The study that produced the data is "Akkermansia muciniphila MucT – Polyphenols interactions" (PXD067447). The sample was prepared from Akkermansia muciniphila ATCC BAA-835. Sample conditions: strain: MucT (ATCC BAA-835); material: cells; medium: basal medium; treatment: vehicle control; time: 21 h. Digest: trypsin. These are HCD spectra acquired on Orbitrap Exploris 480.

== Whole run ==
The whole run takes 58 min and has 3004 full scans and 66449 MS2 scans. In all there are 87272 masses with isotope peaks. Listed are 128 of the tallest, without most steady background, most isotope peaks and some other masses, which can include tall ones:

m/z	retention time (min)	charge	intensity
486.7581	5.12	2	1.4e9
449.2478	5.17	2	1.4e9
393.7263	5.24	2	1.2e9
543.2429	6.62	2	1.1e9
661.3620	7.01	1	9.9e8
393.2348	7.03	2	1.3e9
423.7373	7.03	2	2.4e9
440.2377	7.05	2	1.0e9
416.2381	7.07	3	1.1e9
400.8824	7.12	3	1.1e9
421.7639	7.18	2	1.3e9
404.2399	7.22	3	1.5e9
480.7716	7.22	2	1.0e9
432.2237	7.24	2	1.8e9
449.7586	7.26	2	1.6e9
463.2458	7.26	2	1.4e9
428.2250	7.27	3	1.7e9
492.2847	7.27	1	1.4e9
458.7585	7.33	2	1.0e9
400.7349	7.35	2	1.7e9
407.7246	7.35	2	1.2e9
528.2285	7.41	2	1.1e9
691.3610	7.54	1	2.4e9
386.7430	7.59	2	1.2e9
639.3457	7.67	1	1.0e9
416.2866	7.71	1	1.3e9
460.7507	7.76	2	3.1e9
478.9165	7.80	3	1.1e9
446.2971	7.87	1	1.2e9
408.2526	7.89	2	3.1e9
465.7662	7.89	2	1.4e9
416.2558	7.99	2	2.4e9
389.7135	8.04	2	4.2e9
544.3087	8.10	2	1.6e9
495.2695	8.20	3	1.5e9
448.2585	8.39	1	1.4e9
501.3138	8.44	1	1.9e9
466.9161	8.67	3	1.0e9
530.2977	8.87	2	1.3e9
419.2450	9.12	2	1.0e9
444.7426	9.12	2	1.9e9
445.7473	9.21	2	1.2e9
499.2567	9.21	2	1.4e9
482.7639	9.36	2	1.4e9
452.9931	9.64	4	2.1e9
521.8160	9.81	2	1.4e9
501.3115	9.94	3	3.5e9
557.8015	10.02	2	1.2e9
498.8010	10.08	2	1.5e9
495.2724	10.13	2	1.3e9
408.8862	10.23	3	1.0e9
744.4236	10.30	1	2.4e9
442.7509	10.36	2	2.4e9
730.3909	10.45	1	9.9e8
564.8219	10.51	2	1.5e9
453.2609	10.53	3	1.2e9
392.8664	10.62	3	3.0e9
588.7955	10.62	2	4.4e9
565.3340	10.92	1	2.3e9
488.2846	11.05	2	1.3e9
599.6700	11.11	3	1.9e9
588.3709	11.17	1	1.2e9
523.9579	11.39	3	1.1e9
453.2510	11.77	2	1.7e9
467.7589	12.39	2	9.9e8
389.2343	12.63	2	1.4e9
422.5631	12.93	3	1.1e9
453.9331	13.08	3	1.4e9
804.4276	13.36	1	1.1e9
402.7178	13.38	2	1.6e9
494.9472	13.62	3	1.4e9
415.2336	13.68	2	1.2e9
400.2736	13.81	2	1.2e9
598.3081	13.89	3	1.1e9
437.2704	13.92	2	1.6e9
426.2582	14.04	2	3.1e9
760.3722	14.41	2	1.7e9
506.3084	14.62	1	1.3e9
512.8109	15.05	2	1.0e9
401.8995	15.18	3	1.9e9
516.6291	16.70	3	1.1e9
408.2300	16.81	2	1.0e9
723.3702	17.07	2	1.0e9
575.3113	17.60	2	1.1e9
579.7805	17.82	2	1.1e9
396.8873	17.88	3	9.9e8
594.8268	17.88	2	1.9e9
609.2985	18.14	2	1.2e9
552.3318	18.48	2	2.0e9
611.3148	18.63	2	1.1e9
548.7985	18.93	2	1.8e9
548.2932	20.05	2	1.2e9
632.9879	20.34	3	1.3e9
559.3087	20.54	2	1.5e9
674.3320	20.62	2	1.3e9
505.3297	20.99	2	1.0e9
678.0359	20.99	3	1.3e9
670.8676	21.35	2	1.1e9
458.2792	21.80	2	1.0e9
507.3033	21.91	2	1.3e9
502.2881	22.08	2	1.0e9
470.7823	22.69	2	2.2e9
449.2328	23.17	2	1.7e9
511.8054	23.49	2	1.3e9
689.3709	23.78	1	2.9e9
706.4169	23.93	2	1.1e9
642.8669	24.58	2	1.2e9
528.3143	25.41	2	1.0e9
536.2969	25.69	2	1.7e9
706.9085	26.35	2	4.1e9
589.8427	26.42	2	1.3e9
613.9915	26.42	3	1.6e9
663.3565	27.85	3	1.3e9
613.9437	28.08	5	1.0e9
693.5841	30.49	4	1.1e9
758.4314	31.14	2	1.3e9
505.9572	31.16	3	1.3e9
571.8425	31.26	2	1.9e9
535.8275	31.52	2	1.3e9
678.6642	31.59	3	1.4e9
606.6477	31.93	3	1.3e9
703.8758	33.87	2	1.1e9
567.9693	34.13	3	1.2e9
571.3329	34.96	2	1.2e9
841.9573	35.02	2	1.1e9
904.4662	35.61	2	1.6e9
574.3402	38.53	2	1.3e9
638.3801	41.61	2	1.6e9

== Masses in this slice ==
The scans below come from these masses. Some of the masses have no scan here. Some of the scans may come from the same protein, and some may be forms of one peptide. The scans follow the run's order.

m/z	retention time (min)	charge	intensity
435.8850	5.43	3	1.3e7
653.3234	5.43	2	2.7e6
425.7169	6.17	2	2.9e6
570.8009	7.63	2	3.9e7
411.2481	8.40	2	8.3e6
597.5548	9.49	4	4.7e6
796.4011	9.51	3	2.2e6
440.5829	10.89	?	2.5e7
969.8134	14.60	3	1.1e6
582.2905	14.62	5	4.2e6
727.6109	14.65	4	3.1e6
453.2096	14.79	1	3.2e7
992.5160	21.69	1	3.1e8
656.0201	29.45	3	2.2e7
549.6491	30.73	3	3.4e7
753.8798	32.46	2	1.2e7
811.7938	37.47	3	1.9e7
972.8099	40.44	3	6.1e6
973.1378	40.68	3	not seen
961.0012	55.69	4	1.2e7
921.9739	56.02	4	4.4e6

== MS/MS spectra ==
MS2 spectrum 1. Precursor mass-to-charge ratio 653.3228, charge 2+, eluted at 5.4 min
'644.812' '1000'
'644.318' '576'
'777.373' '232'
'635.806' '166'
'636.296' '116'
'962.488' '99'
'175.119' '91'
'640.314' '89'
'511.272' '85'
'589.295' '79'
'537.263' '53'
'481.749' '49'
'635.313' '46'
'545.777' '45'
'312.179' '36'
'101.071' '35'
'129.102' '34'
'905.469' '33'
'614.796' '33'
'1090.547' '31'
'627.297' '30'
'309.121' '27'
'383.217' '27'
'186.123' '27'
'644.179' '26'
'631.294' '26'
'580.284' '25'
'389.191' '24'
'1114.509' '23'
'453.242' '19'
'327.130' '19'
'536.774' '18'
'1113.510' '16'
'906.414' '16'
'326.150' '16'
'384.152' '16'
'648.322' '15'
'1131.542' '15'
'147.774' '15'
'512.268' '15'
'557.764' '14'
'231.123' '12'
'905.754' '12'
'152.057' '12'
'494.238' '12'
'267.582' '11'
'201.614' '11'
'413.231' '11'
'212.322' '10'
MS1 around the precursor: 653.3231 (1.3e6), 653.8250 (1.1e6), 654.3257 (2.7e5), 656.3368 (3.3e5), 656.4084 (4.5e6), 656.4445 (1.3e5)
Sequences that fit:
1. QSQGKHEQAHR	99%
Protein: Uncharacterized phage-associated protein-like protein (Amuc_2017, B2UP56)
Annotated peaks:
y1 175.119
y2 312.179
y3 383.217
y4 511.272
y5 640.314
y6 777.373
y6^2 389.191
y7 905.469
y7^2 453.242
y8 962.488
y8^2 481.749
y9 1090.547
y9^2 545.777
y10^2 589.295
b10 1131.542
y9-H2O^2 536.774
y9-NH3^2 537.263
y10-H2O^2 580.284
b3-H2O 326.150
b3-NH3 327.130
b4-NH3 384.152
b6-H2O 648.322
b8-NH3 906.414
b10-H2O 1113.510
b10-NH3 1114.509
a1 101.071
p-H2O^2 644.318
p-NH3^2 644.812
int GK 186.123

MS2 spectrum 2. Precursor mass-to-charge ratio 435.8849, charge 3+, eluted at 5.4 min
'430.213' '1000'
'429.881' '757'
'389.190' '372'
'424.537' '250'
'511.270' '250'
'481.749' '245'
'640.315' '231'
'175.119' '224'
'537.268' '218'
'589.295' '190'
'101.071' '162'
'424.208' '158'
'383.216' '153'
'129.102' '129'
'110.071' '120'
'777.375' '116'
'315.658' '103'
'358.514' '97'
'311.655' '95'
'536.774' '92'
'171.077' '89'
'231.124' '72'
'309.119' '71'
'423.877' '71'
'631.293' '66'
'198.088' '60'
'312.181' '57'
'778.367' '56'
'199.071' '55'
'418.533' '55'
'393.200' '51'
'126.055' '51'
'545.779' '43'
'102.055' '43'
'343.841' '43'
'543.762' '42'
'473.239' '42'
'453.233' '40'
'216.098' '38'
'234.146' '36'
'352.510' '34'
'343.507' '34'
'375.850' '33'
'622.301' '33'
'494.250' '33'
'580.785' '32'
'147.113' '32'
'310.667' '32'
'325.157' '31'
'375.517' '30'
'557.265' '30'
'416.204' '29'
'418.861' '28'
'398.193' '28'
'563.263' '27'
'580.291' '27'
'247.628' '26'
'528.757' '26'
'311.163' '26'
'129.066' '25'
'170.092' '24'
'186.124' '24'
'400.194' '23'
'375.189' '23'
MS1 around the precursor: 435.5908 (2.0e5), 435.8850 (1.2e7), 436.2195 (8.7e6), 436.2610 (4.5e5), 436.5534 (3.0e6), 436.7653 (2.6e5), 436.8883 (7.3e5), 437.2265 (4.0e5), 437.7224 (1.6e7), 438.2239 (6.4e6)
Same neutral mass as scan 1, in a different charge state and at about the same time. Recurring here: scan 1's y4, y5, y6, y6^2, y7^2, y8^2, y9^2 and y10^2.
Sequences that fit:
1. QSQGKHEQAHR	99%
Protein: Uncharacterized phage-associated protein-like protein (Amuc_2017, B2UP56)
Annotated peaks:
y1 175.119
y2 312.181
y3 383.216
y4 511.270
y5 640.315
y6 777.375
y6^2 389.190
y7^2 453.233
y8^2 481.749
y9^2 545.779
y10^2 589.295
y10^3 393.200
b2 216.098
b7^2 398.193
y4-NH3 494.250
y4-NH3^2 247.628
y5-H2O 622.301
y5-H2O^2 311.655
y8-NH3^2 473.239
y9-H2O^2 536.774
y9-NH3^2 537.268
y10-H2O^2 580.291
y10-NH3^2 580.785
b2-H2O 198.088
b2-NH3 199.071
b6-NH3^2 325.157
b10-H2O^2 557.265
a1 101.071
p-H2O^3 429.881
p-NH3^3 430.213
int GK 186.124
imm. E 102.055
imm. H 110.071

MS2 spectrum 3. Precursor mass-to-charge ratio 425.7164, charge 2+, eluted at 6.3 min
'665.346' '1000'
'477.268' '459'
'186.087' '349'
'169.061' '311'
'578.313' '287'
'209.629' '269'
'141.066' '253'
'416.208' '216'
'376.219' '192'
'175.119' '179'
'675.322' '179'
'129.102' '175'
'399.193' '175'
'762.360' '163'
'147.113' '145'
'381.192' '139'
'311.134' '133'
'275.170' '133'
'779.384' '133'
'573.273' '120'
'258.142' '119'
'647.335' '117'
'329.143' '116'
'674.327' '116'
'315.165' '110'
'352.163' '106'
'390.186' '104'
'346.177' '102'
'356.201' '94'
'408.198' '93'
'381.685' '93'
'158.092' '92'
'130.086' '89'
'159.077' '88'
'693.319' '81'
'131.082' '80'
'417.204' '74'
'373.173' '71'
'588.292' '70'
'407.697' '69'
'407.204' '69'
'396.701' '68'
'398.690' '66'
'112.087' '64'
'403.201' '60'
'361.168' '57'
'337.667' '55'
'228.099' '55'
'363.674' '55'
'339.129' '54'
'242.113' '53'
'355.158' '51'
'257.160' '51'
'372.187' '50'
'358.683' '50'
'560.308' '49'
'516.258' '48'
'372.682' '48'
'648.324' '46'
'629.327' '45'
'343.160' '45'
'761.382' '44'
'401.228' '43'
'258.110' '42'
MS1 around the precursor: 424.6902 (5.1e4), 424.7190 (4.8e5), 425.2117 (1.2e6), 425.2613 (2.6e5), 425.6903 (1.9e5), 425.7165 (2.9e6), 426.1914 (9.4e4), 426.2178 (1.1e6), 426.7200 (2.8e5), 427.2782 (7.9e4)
Sequences that fit:
1. ANSTTTQK	99%
Protein: Uncharacterized phage-associated protein-like protein (Amuc_2017, B2UP56)
Annotated peaks:
y1 147.113
y2 275.170
y3 376.219
y4 477.268
y5 578.313
y6 665.346
y7 779.384
b2 186.087
y1-H2O 129.102
y1-NH3 130.086
y2-H2O 257.160
y2-NH3 258.142
y5-H2O 560.308
y6-H2O 647.335
y6-NH3 648.324
y7-H2O 761.382
y7-NH3 762.360
y7-H2O^2 381.192
y7-NH3^2 381.685
b2-NH3 169.061
a2 158.092
p-NH3^2 417.204

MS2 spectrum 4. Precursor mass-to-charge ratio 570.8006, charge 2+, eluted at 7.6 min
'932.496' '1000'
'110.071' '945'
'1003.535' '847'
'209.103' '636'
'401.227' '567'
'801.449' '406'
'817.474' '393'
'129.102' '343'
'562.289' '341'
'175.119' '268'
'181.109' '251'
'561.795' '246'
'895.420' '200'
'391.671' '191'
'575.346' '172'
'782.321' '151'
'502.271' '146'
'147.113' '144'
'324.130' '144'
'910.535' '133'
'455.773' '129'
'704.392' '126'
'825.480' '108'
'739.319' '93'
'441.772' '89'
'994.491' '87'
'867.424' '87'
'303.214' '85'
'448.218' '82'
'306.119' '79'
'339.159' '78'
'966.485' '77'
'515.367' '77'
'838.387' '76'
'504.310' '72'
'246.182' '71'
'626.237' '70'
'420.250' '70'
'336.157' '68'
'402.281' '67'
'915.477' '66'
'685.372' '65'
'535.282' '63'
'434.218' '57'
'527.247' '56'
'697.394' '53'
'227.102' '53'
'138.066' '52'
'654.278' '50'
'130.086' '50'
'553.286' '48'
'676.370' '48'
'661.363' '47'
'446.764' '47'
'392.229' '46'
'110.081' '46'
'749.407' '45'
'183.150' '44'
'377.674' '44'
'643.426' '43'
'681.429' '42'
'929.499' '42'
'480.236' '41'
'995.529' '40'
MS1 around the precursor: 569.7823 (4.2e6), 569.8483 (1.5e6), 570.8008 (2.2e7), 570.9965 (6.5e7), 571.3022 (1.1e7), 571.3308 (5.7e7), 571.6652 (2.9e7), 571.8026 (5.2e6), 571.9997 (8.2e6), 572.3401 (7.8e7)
Sequences that fit:
1. HADLLDMVAR	80%
2. none of these	20%
Protein: Pyridoxamine 5'-phosphate oxidase (AMLFYP55_02150, A0A6N2SLS1), if the peptide is right
Annotated peaks:
y1 175.119
y7 817.474
y8 932.496
y9 1003.535
y9^2 502.271
b2 209.103
b3 324.130
b8 895.420
b8^2 448.218
b9 966.485
y8-NH3 915.477
b3-H2O 306.119
a2 181.109
p-H2O^2 561.795
p-NH3^2 562.289
imm. H 110.071

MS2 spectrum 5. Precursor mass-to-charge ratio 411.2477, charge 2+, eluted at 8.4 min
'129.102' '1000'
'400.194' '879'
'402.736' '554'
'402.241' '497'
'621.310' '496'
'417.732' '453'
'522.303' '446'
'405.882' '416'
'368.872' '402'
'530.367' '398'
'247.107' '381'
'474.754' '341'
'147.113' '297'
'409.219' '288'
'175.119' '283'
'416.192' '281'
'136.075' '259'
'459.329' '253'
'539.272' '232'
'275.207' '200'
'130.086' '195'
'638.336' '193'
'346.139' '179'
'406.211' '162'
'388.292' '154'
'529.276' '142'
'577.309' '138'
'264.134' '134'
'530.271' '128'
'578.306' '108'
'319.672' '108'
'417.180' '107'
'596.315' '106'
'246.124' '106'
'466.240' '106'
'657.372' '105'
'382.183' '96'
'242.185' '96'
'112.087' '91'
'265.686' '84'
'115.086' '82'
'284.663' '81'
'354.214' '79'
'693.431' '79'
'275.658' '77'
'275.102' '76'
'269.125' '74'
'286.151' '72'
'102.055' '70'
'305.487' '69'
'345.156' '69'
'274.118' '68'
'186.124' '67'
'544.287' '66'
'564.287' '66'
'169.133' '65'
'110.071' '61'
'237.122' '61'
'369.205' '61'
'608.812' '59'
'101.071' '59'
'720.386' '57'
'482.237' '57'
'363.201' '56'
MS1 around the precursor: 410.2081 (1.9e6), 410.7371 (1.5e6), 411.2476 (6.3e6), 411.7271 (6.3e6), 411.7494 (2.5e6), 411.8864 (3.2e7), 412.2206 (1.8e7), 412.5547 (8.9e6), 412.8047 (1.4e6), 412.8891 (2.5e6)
Sequences that fit:
1. QYAALKK	99%
Protein: UDP-3-O-acylglucosamine N-acyltransferase (lpxD, B2UND2)
Annotated peaks:
y1 147.113
y2 275.207
y3 388.292
y4 459.329
y5 530.367
y5^2 265.686
y6 693.431
y1-H2O 129.102
y1-NH3 130.086
b2-H2O 274.118
b2-NH3 275.102
b3-H2O 345.156
b3-NH3 346.139
b4-H2O 416.192
b4-NH3 417.180
b5-H2O 529.276
b6-H2O 657.372
a1 101.071
a2 264.134
p-H2O^2 402.241
p-NH3^2 402.736
imm. Y 136.075

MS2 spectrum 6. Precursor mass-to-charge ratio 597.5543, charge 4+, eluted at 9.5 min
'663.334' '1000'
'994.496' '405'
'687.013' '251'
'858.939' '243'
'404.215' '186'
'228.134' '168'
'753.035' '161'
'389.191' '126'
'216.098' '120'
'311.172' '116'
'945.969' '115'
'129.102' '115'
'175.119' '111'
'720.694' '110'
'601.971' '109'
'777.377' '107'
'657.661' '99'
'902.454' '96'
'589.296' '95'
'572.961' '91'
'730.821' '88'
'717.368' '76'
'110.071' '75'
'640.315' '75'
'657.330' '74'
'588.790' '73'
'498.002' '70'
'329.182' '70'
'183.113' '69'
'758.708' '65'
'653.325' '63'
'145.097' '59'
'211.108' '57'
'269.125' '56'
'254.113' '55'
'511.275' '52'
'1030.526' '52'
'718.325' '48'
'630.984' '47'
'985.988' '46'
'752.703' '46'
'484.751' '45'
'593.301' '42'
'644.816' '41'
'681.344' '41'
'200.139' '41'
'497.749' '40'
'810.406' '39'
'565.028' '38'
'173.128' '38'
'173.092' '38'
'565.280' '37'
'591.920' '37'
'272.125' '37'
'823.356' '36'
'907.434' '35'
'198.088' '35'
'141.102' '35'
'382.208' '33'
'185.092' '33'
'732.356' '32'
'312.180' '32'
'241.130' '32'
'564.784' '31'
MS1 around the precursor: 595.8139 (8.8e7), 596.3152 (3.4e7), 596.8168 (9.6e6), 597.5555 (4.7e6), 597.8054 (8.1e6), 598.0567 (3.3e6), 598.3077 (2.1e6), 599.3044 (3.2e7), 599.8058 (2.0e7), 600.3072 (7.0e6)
Compared with scan 2, this peptide measures about 1081.56 Da heavier. The peaks in common include scan 2's y1, y2, y4, y5, y6, y6^2 and y10^2.
Sequences that fit:
1. INTAPSSPWKQSQGKHEQAHR	99%
Protein: Uncharacterized phage-associated protein-like protein (Amuc_2017, B2UP56)
Annotated peaks:
y1 175.119
y2 312.180
y4 511.275
y5 640.315
y6 777.377
y6^2 389.191
y10^2 589.296
y11^2 653.325
y12^2 717.368
y13^2 810.406
y14^2 858.939
y14^3 572.961
y15^2 902.454
y15^3 601.971
y16^2 945.969
y16^3 630.984
y17^2 994.496
y17^3 663.334
y18^3 687.013
y19^3 720.694
y20^3 758.708
b2 228.134
b3 329.182
y11-NH3^2 644.816
y17-NH3^2 985.988
b2-NH3 211.108
b3-H2O 311.172
b4-H2O 382.208
a2 200.139
p-NH3^4 593.301
int TA-CO 145.097
int TA 173.092
int PS 185.092
int NT-H2O 198.088
int NT 216.098
int PSS-H2O 254.113
int PSS 272.125
imm. H 110.071

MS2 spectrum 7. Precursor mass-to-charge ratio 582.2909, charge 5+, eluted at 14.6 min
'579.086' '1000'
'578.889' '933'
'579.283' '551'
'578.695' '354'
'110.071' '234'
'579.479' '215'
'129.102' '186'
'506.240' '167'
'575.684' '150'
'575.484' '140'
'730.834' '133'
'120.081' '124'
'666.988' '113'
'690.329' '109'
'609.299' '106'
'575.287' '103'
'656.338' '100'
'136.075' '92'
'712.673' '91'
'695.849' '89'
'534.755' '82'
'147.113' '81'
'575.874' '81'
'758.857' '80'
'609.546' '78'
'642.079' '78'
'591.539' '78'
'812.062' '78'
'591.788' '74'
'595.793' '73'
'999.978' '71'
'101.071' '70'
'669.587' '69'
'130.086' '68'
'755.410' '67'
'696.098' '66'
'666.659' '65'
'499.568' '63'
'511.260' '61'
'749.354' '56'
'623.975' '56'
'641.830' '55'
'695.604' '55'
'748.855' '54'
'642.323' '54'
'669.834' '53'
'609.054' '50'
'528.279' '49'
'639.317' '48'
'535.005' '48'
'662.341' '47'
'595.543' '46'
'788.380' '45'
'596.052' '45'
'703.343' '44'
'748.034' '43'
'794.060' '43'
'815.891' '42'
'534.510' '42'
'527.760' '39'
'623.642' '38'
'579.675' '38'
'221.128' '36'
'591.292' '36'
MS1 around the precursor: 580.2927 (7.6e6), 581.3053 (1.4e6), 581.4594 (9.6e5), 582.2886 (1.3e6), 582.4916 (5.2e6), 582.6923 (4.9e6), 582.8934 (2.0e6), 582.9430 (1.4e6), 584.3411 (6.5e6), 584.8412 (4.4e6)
Sequences that fit:
1. QSQGKHEQAHRQQITEEHVQAYFK	90%
Protein: Uncharacterized phage-associated protein-like protein (Amuc_2017, B2UP56)
Annotated peaks:
y1 147.113
y4 528.279
y5 656.338
y6 755.410
y8^2 511.260
y16^3 662.341
y18^3 748.034
b20^3 794.060
y1-H2O 129.102
y1-NH3 130.086
y5-NH3 639.317
b17-NH3^2 999.978
a1 101.071
p-H2O^5 578.695
p-NH3^5 578.889
imm. H 110.071
imm. F 120.081
imm. Y 136.075
p-NH3^5 isotope 579.086
p-NH3^5 2nd isotope 579.283
p-NH3^5 3rd isotope 579.479

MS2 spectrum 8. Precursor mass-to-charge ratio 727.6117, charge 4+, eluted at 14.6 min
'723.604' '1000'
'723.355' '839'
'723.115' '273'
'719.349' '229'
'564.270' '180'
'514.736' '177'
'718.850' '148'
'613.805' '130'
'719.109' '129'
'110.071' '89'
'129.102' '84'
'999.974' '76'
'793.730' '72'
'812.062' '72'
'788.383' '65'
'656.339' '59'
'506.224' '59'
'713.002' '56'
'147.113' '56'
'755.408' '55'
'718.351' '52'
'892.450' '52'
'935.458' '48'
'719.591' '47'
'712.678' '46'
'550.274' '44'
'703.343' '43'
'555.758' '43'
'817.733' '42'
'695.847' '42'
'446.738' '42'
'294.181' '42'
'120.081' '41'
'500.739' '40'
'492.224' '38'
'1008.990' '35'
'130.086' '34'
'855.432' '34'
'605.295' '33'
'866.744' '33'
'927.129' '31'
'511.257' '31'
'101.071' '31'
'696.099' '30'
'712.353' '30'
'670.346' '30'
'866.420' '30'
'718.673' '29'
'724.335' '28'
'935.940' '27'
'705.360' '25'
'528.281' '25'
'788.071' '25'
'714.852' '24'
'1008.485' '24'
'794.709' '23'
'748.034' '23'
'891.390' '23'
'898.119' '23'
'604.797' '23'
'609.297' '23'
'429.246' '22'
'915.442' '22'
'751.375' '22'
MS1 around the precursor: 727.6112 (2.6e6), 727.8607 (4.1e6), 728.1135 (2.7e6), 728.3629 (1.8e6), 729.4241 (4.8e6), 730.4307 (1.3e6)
The same neutral mass as scan 7, at another charge and at about the same time. Shared peaks include that scan's y1, y4, y5, y6, y8^2 and y18^3.
Sequences that fit:
1. QSQGKHEQAHRQQITEEHVQAYFK	99%
Protein: Uncharacterized phage-associated protein-like protein (Amuc_2017, B2UP56)
Annotated peaks:
y1 147.113
y2 294.181
y4 528.281
y5 656.339
y6 755.408
y7^2 446.738
y8^2 511.257
y18^3 748.034
y19^3 793.730
y21^3 855.432
y22^3 898.119
y23^3 927.129
b17^2 1008.485
b18^3 718.351
b19^3 751.375
b21^3 817.733
y1-H2O 129.102
y1-NH3 130.086
b16-NH3^2 935.458
b17-NH3^2 999.974
a1 101.071
p-H2O^4 723.115
p-NH3^4 723.355
imm. H 110.071
imm. F 120.081
p-NH3^4 isotope 723.604
b17^2 isotope 1008.990

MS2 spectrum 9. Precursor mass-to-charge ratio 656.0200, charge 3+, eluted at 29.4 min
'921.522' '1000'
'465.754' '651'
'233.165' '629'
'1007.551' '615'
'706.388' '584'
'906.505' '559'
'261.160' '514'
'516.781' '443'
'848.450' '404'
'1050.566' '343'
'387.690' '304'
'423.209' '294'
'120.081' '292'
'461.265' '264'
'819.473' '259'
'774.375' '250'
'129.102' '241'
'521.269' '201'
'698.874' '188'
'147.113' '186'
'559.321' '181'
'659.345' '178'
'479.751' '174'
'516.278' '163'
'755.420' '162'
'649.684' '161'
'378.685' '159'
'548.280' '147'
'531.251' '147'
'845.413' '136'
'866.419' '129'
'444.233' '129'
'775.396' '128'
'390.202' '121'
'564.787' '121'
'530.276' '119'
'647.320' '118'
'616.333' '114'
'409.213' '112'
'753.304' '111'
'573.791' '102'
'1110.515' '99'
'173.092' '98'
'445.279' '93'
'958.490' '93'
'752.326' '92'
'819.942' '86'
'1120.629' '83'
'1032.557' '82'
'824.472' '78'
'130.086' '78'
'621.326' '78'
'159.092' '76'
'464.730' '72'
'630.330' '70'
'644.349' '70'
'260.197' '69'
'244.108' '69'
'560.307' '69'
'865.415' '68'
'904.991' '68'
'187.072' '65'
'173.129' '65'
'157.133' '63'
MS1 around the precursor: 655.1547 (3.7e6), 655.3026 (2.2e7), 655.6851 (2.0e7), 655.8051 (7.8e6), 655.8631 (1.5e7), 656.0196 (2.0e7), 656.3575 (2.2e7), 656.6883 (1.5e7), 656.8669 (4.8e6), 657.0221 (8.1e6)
Sequences that fit: no peptide assigned

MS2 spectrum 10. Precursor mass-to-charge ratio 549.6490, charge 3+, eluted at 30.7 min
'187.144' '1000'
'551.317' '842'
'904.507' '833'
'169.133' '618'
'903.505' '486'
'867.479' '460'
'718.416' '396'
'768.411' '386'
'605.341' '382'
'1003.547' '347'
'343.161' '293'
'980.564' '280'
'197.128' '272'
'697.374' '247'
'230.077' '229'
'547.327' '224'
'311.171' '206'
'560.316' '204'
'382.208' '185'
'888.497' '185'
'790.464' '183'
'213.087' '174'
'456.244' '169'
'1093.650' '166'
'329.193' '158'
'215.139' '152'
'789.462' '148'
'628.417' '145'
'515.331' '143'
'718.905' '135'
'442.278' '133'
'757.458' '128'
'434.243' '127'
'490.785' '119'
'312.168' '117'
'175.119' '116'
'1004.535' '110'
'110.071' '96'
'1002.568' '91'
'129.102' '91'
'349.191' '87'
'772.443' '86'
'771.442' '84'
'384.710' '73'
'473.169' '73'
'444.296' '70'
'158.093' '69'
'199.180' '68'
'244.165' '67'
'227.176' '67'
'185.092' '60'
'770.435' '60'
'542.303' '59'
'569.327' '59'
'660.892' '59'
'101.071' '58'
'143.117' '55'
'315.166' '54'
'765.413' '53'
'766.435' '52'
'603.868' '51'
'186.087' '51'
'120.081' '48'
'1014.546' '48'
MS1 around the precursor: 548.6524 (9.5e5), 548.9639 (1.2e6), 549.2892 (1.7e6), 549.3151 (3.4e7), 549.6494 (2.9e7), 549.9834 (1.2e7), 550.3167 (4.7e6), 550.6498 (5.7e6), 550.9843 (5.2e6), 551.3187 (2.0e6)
Sequences that fit:
1. IDNLIQLGHNVVVGR	90%
Protein: UDP-3-O-acylglucosamine N-acyltransferase (lpxD, B2UND2)
Annotated peaks:
y1 175.119
b3 343.161
b4 456.244
b5 569.327
b8 867.479
b9 1004.535
y1-NH3 158.093
y7-NH3^2 382.208
b5-H2O 551.317
a3 315.166
imm. Q 101.071
imm. H 110.071

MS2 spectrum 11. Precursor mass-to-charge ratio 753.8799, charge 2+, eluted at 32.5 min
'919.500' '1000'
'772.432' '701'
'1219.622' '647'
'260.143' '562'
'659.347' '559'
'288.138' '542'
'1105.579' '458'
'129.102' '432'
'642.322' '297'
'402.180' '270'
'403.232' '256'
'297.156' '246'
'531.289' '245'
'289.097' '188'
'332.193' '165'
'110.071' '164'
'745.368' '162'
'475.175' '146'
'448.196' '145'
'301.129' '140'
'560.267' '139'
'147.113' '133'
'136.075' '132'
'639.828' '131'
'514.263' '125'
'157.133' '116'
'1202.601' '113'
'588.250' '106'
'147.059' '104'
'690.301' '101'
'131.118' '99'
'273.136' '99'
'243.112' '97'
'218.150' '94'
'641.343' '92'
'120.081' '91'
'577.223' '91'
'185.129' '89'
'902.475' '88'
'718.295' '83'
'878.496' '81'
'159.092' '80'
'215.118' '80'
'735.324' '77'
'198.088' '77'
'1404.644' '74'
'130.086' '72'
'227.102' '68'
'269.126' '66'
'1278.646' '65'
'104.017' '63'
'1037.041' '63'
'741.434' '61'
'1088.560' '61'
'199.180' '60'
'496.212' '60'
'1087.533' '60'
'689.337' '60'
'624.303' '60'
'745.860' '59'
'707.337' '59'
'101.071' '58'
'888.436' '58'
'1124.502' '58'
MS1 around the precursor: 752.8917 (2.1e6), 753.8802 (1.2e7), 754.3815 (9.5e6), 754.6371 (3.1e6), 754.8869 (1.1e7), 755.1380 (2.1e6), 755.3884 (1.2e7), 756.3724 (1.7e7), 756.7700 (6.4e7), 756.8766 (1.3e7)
Sequences that fit:
1. LC[Propionamide]NWFIQQANAK	70%
2. none of these	30%
Protein: Uncharacterized phage-associated protein-like protein (Amuc_2017, B2UP56), if the peptide is right
Annotated peaks:
y1 147.113
y2 218.150
y3 332.193
y4 403.232
y5 531.289
y6 659.347
y7 772.432
y8 919.500
y9 1105.579
y10 1219.622
b2 288.138
b3 402.180
b5 735.324
y1-H2O 129.102
y1-NH3 130.086
y5-NH3 514.263
y6-NH3 642.322
y8-NH3 902.475
y9-NH3 1088.560
y10-NH3 1202.601
b5-NH3 718.295
a2 260.143
a5 707.337
p-NH3^2 745.368
int NW-CO 273.136
int C[Propionamide]N 289.097
int NW 301.129
int NWF 448.196
int C[Propionamide]NW 475.175
imm. Q 101.071
imm. F 120.081
imm. W 159.092

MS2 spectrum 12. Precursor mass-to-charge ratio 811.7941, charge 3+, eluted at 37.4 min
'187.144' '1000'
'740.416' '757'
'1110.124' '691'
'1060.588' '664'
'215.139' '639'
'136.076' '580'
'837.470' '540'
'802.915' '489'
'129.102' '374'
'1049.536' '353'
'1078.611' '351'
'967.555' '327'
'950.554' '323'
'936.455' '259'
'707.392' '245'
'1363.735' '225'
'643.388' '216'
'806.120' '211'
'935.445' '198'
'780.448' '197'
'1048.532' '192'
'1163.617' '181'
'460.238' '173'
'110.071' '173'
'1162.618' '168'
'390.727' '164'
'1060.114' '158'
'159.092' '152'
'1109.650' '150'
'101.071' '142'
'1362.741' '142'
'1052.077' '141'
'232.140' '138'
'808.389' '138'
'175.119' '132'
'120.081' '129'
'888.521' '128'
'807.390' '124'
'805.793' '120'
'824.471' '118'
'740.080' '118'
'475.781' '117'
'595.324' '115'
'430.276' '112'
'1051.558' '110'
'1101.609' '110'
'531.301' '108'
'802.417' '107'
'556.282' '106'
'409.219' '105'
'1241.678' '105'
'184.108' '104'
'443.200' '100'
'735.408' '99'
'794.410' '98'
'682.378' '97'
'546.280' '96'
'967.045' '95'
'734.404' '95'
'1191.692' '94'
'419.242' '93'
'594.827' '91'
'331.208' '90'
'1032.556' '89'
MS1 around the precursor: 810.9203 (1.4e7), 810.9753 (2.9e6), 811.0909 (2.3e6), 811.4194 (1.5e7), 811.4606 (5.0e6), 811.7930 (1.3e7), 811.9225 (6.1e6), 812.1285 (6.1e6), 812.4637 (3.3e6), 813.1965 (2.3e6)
Sequences that fit:
1. TIVGEGTKIDN[Deamidated]LIQLGHNVVVGR	85%
2. none of these	15%
Protein: UDP-3-O-acylglucosamine N-acyltransferase (lpxD, B2UND2)
Annotated peaks:
y1 175.119
y2 232.140
y3 331.208
y4 430.276
y6 643.388
y7 780.448
y7^2 390.727
y8 837.470
y8^2 419.242
y9 950.554
y9^2 475.781
y10 1078.611
y11 1191.692
y15^2 824.471
y18^2 967.555
y20^2 1060.588
b2 215.139
b20^2 1052.077
b21^2 1101.609
y10-NH3^2 531.301
b11-H2O^2 556.282
a2 187.144
p-NH3^3 806.120
imm. Q 101.071
imm. H 110.071

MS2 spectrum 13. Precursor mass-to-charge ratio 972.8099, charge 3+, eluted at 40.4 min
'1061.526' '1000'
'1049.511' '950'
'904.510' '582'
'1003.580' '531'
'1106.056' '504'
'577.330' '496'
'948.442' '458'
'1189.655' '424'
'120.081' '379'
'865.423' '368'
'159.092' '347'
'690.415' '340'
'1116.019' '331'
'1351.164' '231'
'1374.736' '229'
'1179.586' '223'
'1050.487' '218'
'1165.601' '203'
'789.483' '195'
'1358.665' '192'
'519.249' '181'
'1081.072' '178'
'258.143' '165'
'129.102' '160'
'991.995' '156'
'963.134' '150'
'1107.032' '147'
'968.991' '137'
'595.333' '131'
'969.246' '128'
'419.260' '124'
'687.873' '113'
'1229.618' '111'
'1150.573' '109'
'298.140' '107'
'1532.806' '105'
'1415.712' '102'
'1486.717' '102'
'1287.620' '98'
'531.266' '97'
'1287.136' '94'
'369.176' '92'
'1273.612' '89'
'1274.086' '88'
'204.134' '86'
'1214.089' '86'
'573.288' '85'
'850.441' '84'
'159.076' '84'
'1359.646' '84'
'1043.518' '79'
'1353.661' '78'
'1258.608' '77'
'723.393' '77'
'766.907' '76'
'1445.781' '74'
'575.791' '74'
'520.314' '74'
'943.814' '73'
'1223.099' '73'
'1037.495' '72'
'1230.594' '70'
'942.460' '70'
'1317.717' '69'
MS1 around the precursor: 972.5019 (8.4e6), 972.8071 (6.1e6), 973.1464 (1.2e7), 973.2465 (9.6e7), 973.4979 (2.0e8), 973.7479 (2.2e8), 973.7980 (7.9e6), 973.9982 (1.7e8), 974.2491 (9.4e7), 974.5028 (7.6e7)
Sequences that fit:
1. TGVLSDIPENSTYWGMPAFPYKDATR	90%
Protein: UDP-3-O-acylglucosamine N-acyltransferase (lpxD, B2UND2)
Annotated peaks:
y7 850.441
y10 1165.601
y12 1353.661
y19^2 1116.019
b2 159.076
b3 258.143
b6 573.288
b13-H2O 1359.646
imm. F 120.081
imm. W 159.092
Probably co-isolated: EFRVEASELPAEGAKDPGVDLFSAGQWVDVIGTSKGK (4+), giving y2 204.134, y4 419.260, y6 577.330, y7 690.415, y8 789.483, y9 904.510, b8 948.442, y10 1003.580, b9 1061.526, y11 1189.655, b11 1229.618, y12 1317.717, b12 1358.665, y13 1374.736, y14 1445.781, b14 1486.717, y15 1532.806

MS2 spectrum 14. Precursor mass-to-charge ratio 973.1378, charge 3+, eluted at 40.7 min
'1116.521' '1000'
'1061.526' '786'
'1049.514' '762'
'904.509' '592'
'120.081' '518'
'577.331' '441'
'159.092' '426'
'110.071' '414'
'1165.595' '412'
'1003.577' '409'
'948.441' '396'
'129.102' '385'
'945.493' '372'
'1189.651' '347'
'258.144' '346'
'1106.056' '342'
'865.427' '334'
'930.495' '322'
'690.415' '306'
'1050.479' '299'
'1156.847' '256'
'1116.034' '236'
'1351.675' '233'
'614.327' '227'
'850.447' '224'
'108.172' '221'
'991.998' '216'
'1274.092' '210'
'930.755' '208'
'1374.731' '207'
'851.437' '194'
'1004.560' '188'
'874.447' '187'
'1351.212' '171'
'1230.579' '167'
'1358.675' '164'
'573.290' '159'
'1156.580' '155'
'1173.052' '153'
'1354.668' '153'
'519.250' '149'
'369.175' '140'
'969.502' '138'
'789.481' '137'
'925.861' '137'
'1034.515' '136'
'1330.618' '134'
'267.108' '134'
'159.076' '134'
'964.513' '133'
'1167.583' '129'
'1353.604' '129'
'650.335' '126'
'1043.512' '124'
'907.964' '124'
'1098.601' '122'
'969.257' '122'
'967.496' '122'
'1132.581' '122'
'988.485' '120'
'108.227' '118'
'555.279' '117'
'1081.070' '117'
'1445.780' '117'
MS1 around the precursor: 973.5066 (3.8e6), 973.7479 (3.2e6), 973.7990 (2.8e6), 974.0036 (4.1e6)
Relative to scan 13, this peptide measures about 0.98 Da heavier. Recurring here: that scan's b2, b3, b6, y7 and y10. Shifted by that mass, divided by the ion's charge: that scan's y19^2 to 1116.521.
Sequences that fit:
1. TGVLSDIPEN[Deamidated]STYWGMPAFPYKDATR	50%
2. none of these	50%
Protein: UDP-3-O-acylglucosamine N-acyltransferase (lpxD, B2UND2), if the peptide is right
Annotated peaks:
y7 850.447
y10 1165.595
y19^2 1116.521
y20^2 1173.052
y21^2 1230.579
y22^2 1274.092
y23^2 1330.618
b2 159.076
b3 258.144
b6 573.290
b6-H2O 555.279
imm. F 120.081
imm. W 159.092

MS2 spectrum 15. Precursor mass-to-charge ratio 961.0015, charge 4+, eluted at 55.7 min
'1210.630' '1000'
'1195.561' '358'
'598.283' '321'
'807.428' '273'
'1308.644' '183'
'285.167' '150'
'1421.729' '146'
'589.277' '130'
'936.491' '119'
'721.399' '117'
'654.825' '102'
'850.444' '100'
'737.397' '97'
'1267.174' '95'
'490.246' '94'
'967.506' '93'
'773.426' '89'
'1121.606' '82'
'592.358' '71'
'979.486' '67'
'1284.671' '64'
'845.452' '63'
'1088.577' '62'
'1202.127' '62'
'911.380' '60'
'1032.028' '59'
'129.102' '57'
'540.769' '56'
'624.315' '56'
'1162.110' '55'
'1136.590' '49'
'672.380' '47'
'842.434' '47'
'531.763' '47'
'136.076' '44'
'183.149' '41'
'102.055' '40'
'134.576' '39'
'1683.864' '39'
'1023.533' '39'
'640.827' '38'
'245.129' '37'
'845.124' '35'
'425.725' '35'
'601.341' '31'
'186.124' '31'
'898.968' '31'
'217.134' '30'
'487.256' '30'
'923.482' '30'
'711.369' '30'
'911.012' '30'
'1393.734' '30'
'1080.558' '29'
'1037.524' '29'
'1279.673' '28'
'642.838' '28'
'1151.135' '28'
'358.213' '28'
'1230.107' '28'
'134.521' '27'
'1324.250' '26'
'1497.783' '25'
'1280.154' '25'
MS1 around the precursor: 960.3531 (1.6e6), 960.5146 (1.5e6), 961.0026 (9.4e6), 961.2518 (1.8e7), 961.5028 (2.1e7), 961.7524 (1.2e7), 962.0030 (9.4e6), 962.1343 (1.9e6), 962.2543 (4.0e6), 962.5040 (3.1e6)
Sequences that fit:
1. RQPPLEEETDIIPFLEHIWNVYGKYTAQQLGR	99%
Protein: Uncharacterized phage-associated protein-like protein (Amuc_2017, B2UP56)
Annotated peaks:
y5 601.341
y6 672.380
y7 773.426
y8 936.491
y10 1121.606
y11 1284.671
y11^2 642.838
y13 1497.783
y14 1683.864
y14^2 842.434
y15^2 898.968
y16^2 967.506
y17^2 1032.028
y18^2 1088.577
y19^2 1162.110
y20^2 1210.630
y20^3 807.428
y21^2 1267.174
y21^3 845.124
b2 285.167
b5 592.358
b6 721.399
b7 850.444
b7^2 425.725
b8 979.486
b8^2 490.246
b9^2 540.769
b10 1195.561
b10^2 598.283
b11 1308.644
b11^2 654.825
b12 1421.729
b12^2 711.369
y20-NH3^2 1202.127
b2-NH3^2 134.576
b9-H2O^2 531.763
b10-H2O^2 589.277
a12 1393.734
int GK 186.124
int PF-CO 217.134
int PF 245.129
int IPF 358.213
int PFLE 487.256
int PFLEH 624.315
int PFLEHI 737.397
imm. E 102.055
imm. Y 136.076
y21^3 isotope 845.452

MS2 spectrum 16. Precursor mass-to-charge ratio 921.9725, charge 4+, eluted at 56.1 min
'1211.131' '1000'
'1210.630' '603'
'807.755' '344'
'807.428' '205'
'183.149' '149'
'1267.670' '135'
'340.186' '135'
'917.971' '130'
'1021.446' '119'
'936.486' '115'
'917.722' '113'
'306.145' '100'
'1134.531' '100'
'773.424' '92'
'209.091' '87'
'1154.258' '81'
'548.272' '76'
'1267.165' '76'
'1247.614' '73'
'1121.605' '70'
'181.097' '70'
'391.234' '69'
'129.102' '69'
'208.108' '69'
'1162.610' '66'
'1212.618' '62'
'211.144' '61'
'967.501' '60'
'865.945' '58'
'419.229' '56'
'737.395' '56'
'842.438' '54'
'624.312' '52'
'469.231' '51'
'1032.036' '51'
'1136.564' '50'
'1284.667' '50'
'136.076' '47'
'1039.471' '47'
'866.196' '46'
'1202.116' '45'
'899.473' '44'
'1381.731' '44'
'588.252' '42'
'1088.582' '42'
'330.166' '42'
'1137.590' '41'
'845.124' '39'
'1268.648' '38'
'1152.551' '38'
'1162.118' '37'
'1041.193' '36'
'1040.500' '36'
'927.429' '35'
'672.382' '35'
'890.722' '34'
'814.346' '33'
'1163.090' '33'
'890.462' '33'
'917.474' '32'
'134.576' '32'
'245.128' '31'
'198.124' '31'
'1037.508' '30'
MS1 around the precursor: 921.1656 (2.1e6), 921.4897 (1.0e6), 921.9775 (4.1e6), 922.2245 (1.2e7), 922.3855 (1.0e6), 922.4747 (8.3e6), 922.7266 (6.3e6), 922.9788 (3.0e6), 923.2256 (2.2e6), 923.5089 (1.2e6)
Compared with scan 15, the neutral mass is about 156.12 Da lighter. Recurring here: scan 15's y16^2, y17^2, y18^2, y19^2, y20^2, y20^3, y21^2 and y21^3. Moved by the same mass: scan 15's b11 to 1152.551 (b10 here).
Sequences that fit:
1. QPPLEEETDIIPFLEHIWNVYGKYTAQQLGR	90%
Protein: Uncharacterized phage-associated protein-like protein (Amuc_2017, B2UP56)
Annotated peaks:
y6 672.382
y7 773.424
y8 936.486
y10 1121.605
y11 1284.667
y14^2 842.438
y16^2 967.501
y17^2 1032.036
y18^2 1088.582
y19^2 1162.118
y20^2 1210.630
y20^3 807.428
y21^2 1267.165
y21^3 845.124
b9 1039.471
b10 1152.551
y15-NH3^2 890.462
y20-NH3^2 1202.116
b2-H2O 208.108
b2-NH3 209.091
b3-NH3 306.145
b4-NH3 419.229
b5-NH3 548.272
b9-H2O 1021.446
b10-H2O 1134.531
b11-H2O 1247.614
a2 198.124
p-H2O^4 917.474
p-NH3^4 917.722
int PL-CO 183.149
int PL 211.144
int PF 245.128
int TDI 330.166
int PLE 340.186
int PLEE 469.231
int PFLEH 624.312
imm. Y 136.076
y20^3 isotope 807.755
p-NH3^4 isotope 917.971
y19^2 isotope 1162.610
y20^2 isotope 1211.131
y21^2 isotope 1267.670

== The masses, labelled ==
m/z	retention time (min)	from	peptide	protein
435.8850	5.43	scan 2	QSQGKHEQAHR	Uncharacterized phage-associated protein-like protein (B2UP56)
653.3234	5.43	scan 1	QSQGKHEQAHR	Uncharacterized phage-associated protein-like protein (B2UP56)
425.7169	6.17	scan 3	ANSTTTQK	Uncharacterized phage-associated protein-like protein (B2UP56)
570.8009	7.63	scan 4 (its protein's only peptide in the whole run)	HADLLDMVAR (uncertain)	Pyridoxamine 5'-phosphate oxidase (A0A6N2SLS1), if the peptide is right (rests on one peptide)
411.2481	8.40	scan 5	QYAALKK	lpxD
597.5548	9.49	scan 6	INTAPSSPWKQSQGKHEQAHR	Uncharacterized phage-associated protein-like protein (B2UP56)
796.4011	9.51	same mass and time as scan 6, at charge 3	INTAPSSPWKQSQGKHEQAHR	Uncharacterized phage-associated protein-like protein (B2UP56)
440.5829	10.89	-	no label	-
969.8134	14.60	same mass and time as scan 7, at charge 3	QSQGKHEQAHRQQITEEHVQAYFK	Uncharacterized phage-associated protein-like protein (B2UP56)
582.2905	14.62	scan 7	QSQGKHEQAHRQQITEEHVQAYFK	Uncharacterized phage-associated protein-like protein (B2UP56)
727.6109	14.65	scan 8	QSQGKHEQAHRQQITEEHVQAYFK	Uncharacterized phage-associated protein-like protein (B2UP56)
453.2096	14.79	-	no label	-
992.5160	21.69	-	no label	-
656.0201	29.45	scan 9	no label	-
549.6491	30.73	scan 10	IDNLIQLGHNVVVGR	lpxD
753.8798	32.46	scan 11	LC[Propionamide]NWFIQQANAK (uncertain)	Uncharacterized phage-associated protein-like protein (B2UP56), if the peptide is right
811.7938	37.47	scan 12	TIVGEGTKIDN[Deamidated]LIQLGHNVVVGR	lpxD
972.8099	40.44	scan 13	TGVLSDIPENSTYWGMPAFPYKDATR	lpxD
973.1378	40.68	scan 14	TGVLSDIPEN[Deamidated]STYWGMPAFPYKDATR (uncertain)	lpxD, if the peptide is right
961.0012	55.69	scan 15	RQPPLEEETDIIPFLEHIWNVYGKYTAQQLGR	Uncharacterized phage-associated protein-like protein (B2UP56)
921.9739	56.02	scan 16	QPPLEEETDIIPFLEHIWNVYGKYTAQQLGR	Uncharacterized phage-associated protein-like protein (B2UP56)

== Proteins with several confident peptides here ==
- Scans 1, 2, 3, 6, 7, 8, 15 and 16: 6 peptides of Uncharacterized phage-associated protein-like protein (Amuc_2017, B2UP56). These scans cover residues 9-16 and 92-157 of its 161 residues. Scan 11 may belong here too.
- Scans 5, 10, 12 and 13: 4 peptides of UDP-3-O-acylglucosamine N-acyltransferase (lpxD, B2UND2). These scans cover residues 227-249 and 293-325 of its 345 residues. Scan 14 may belong here too.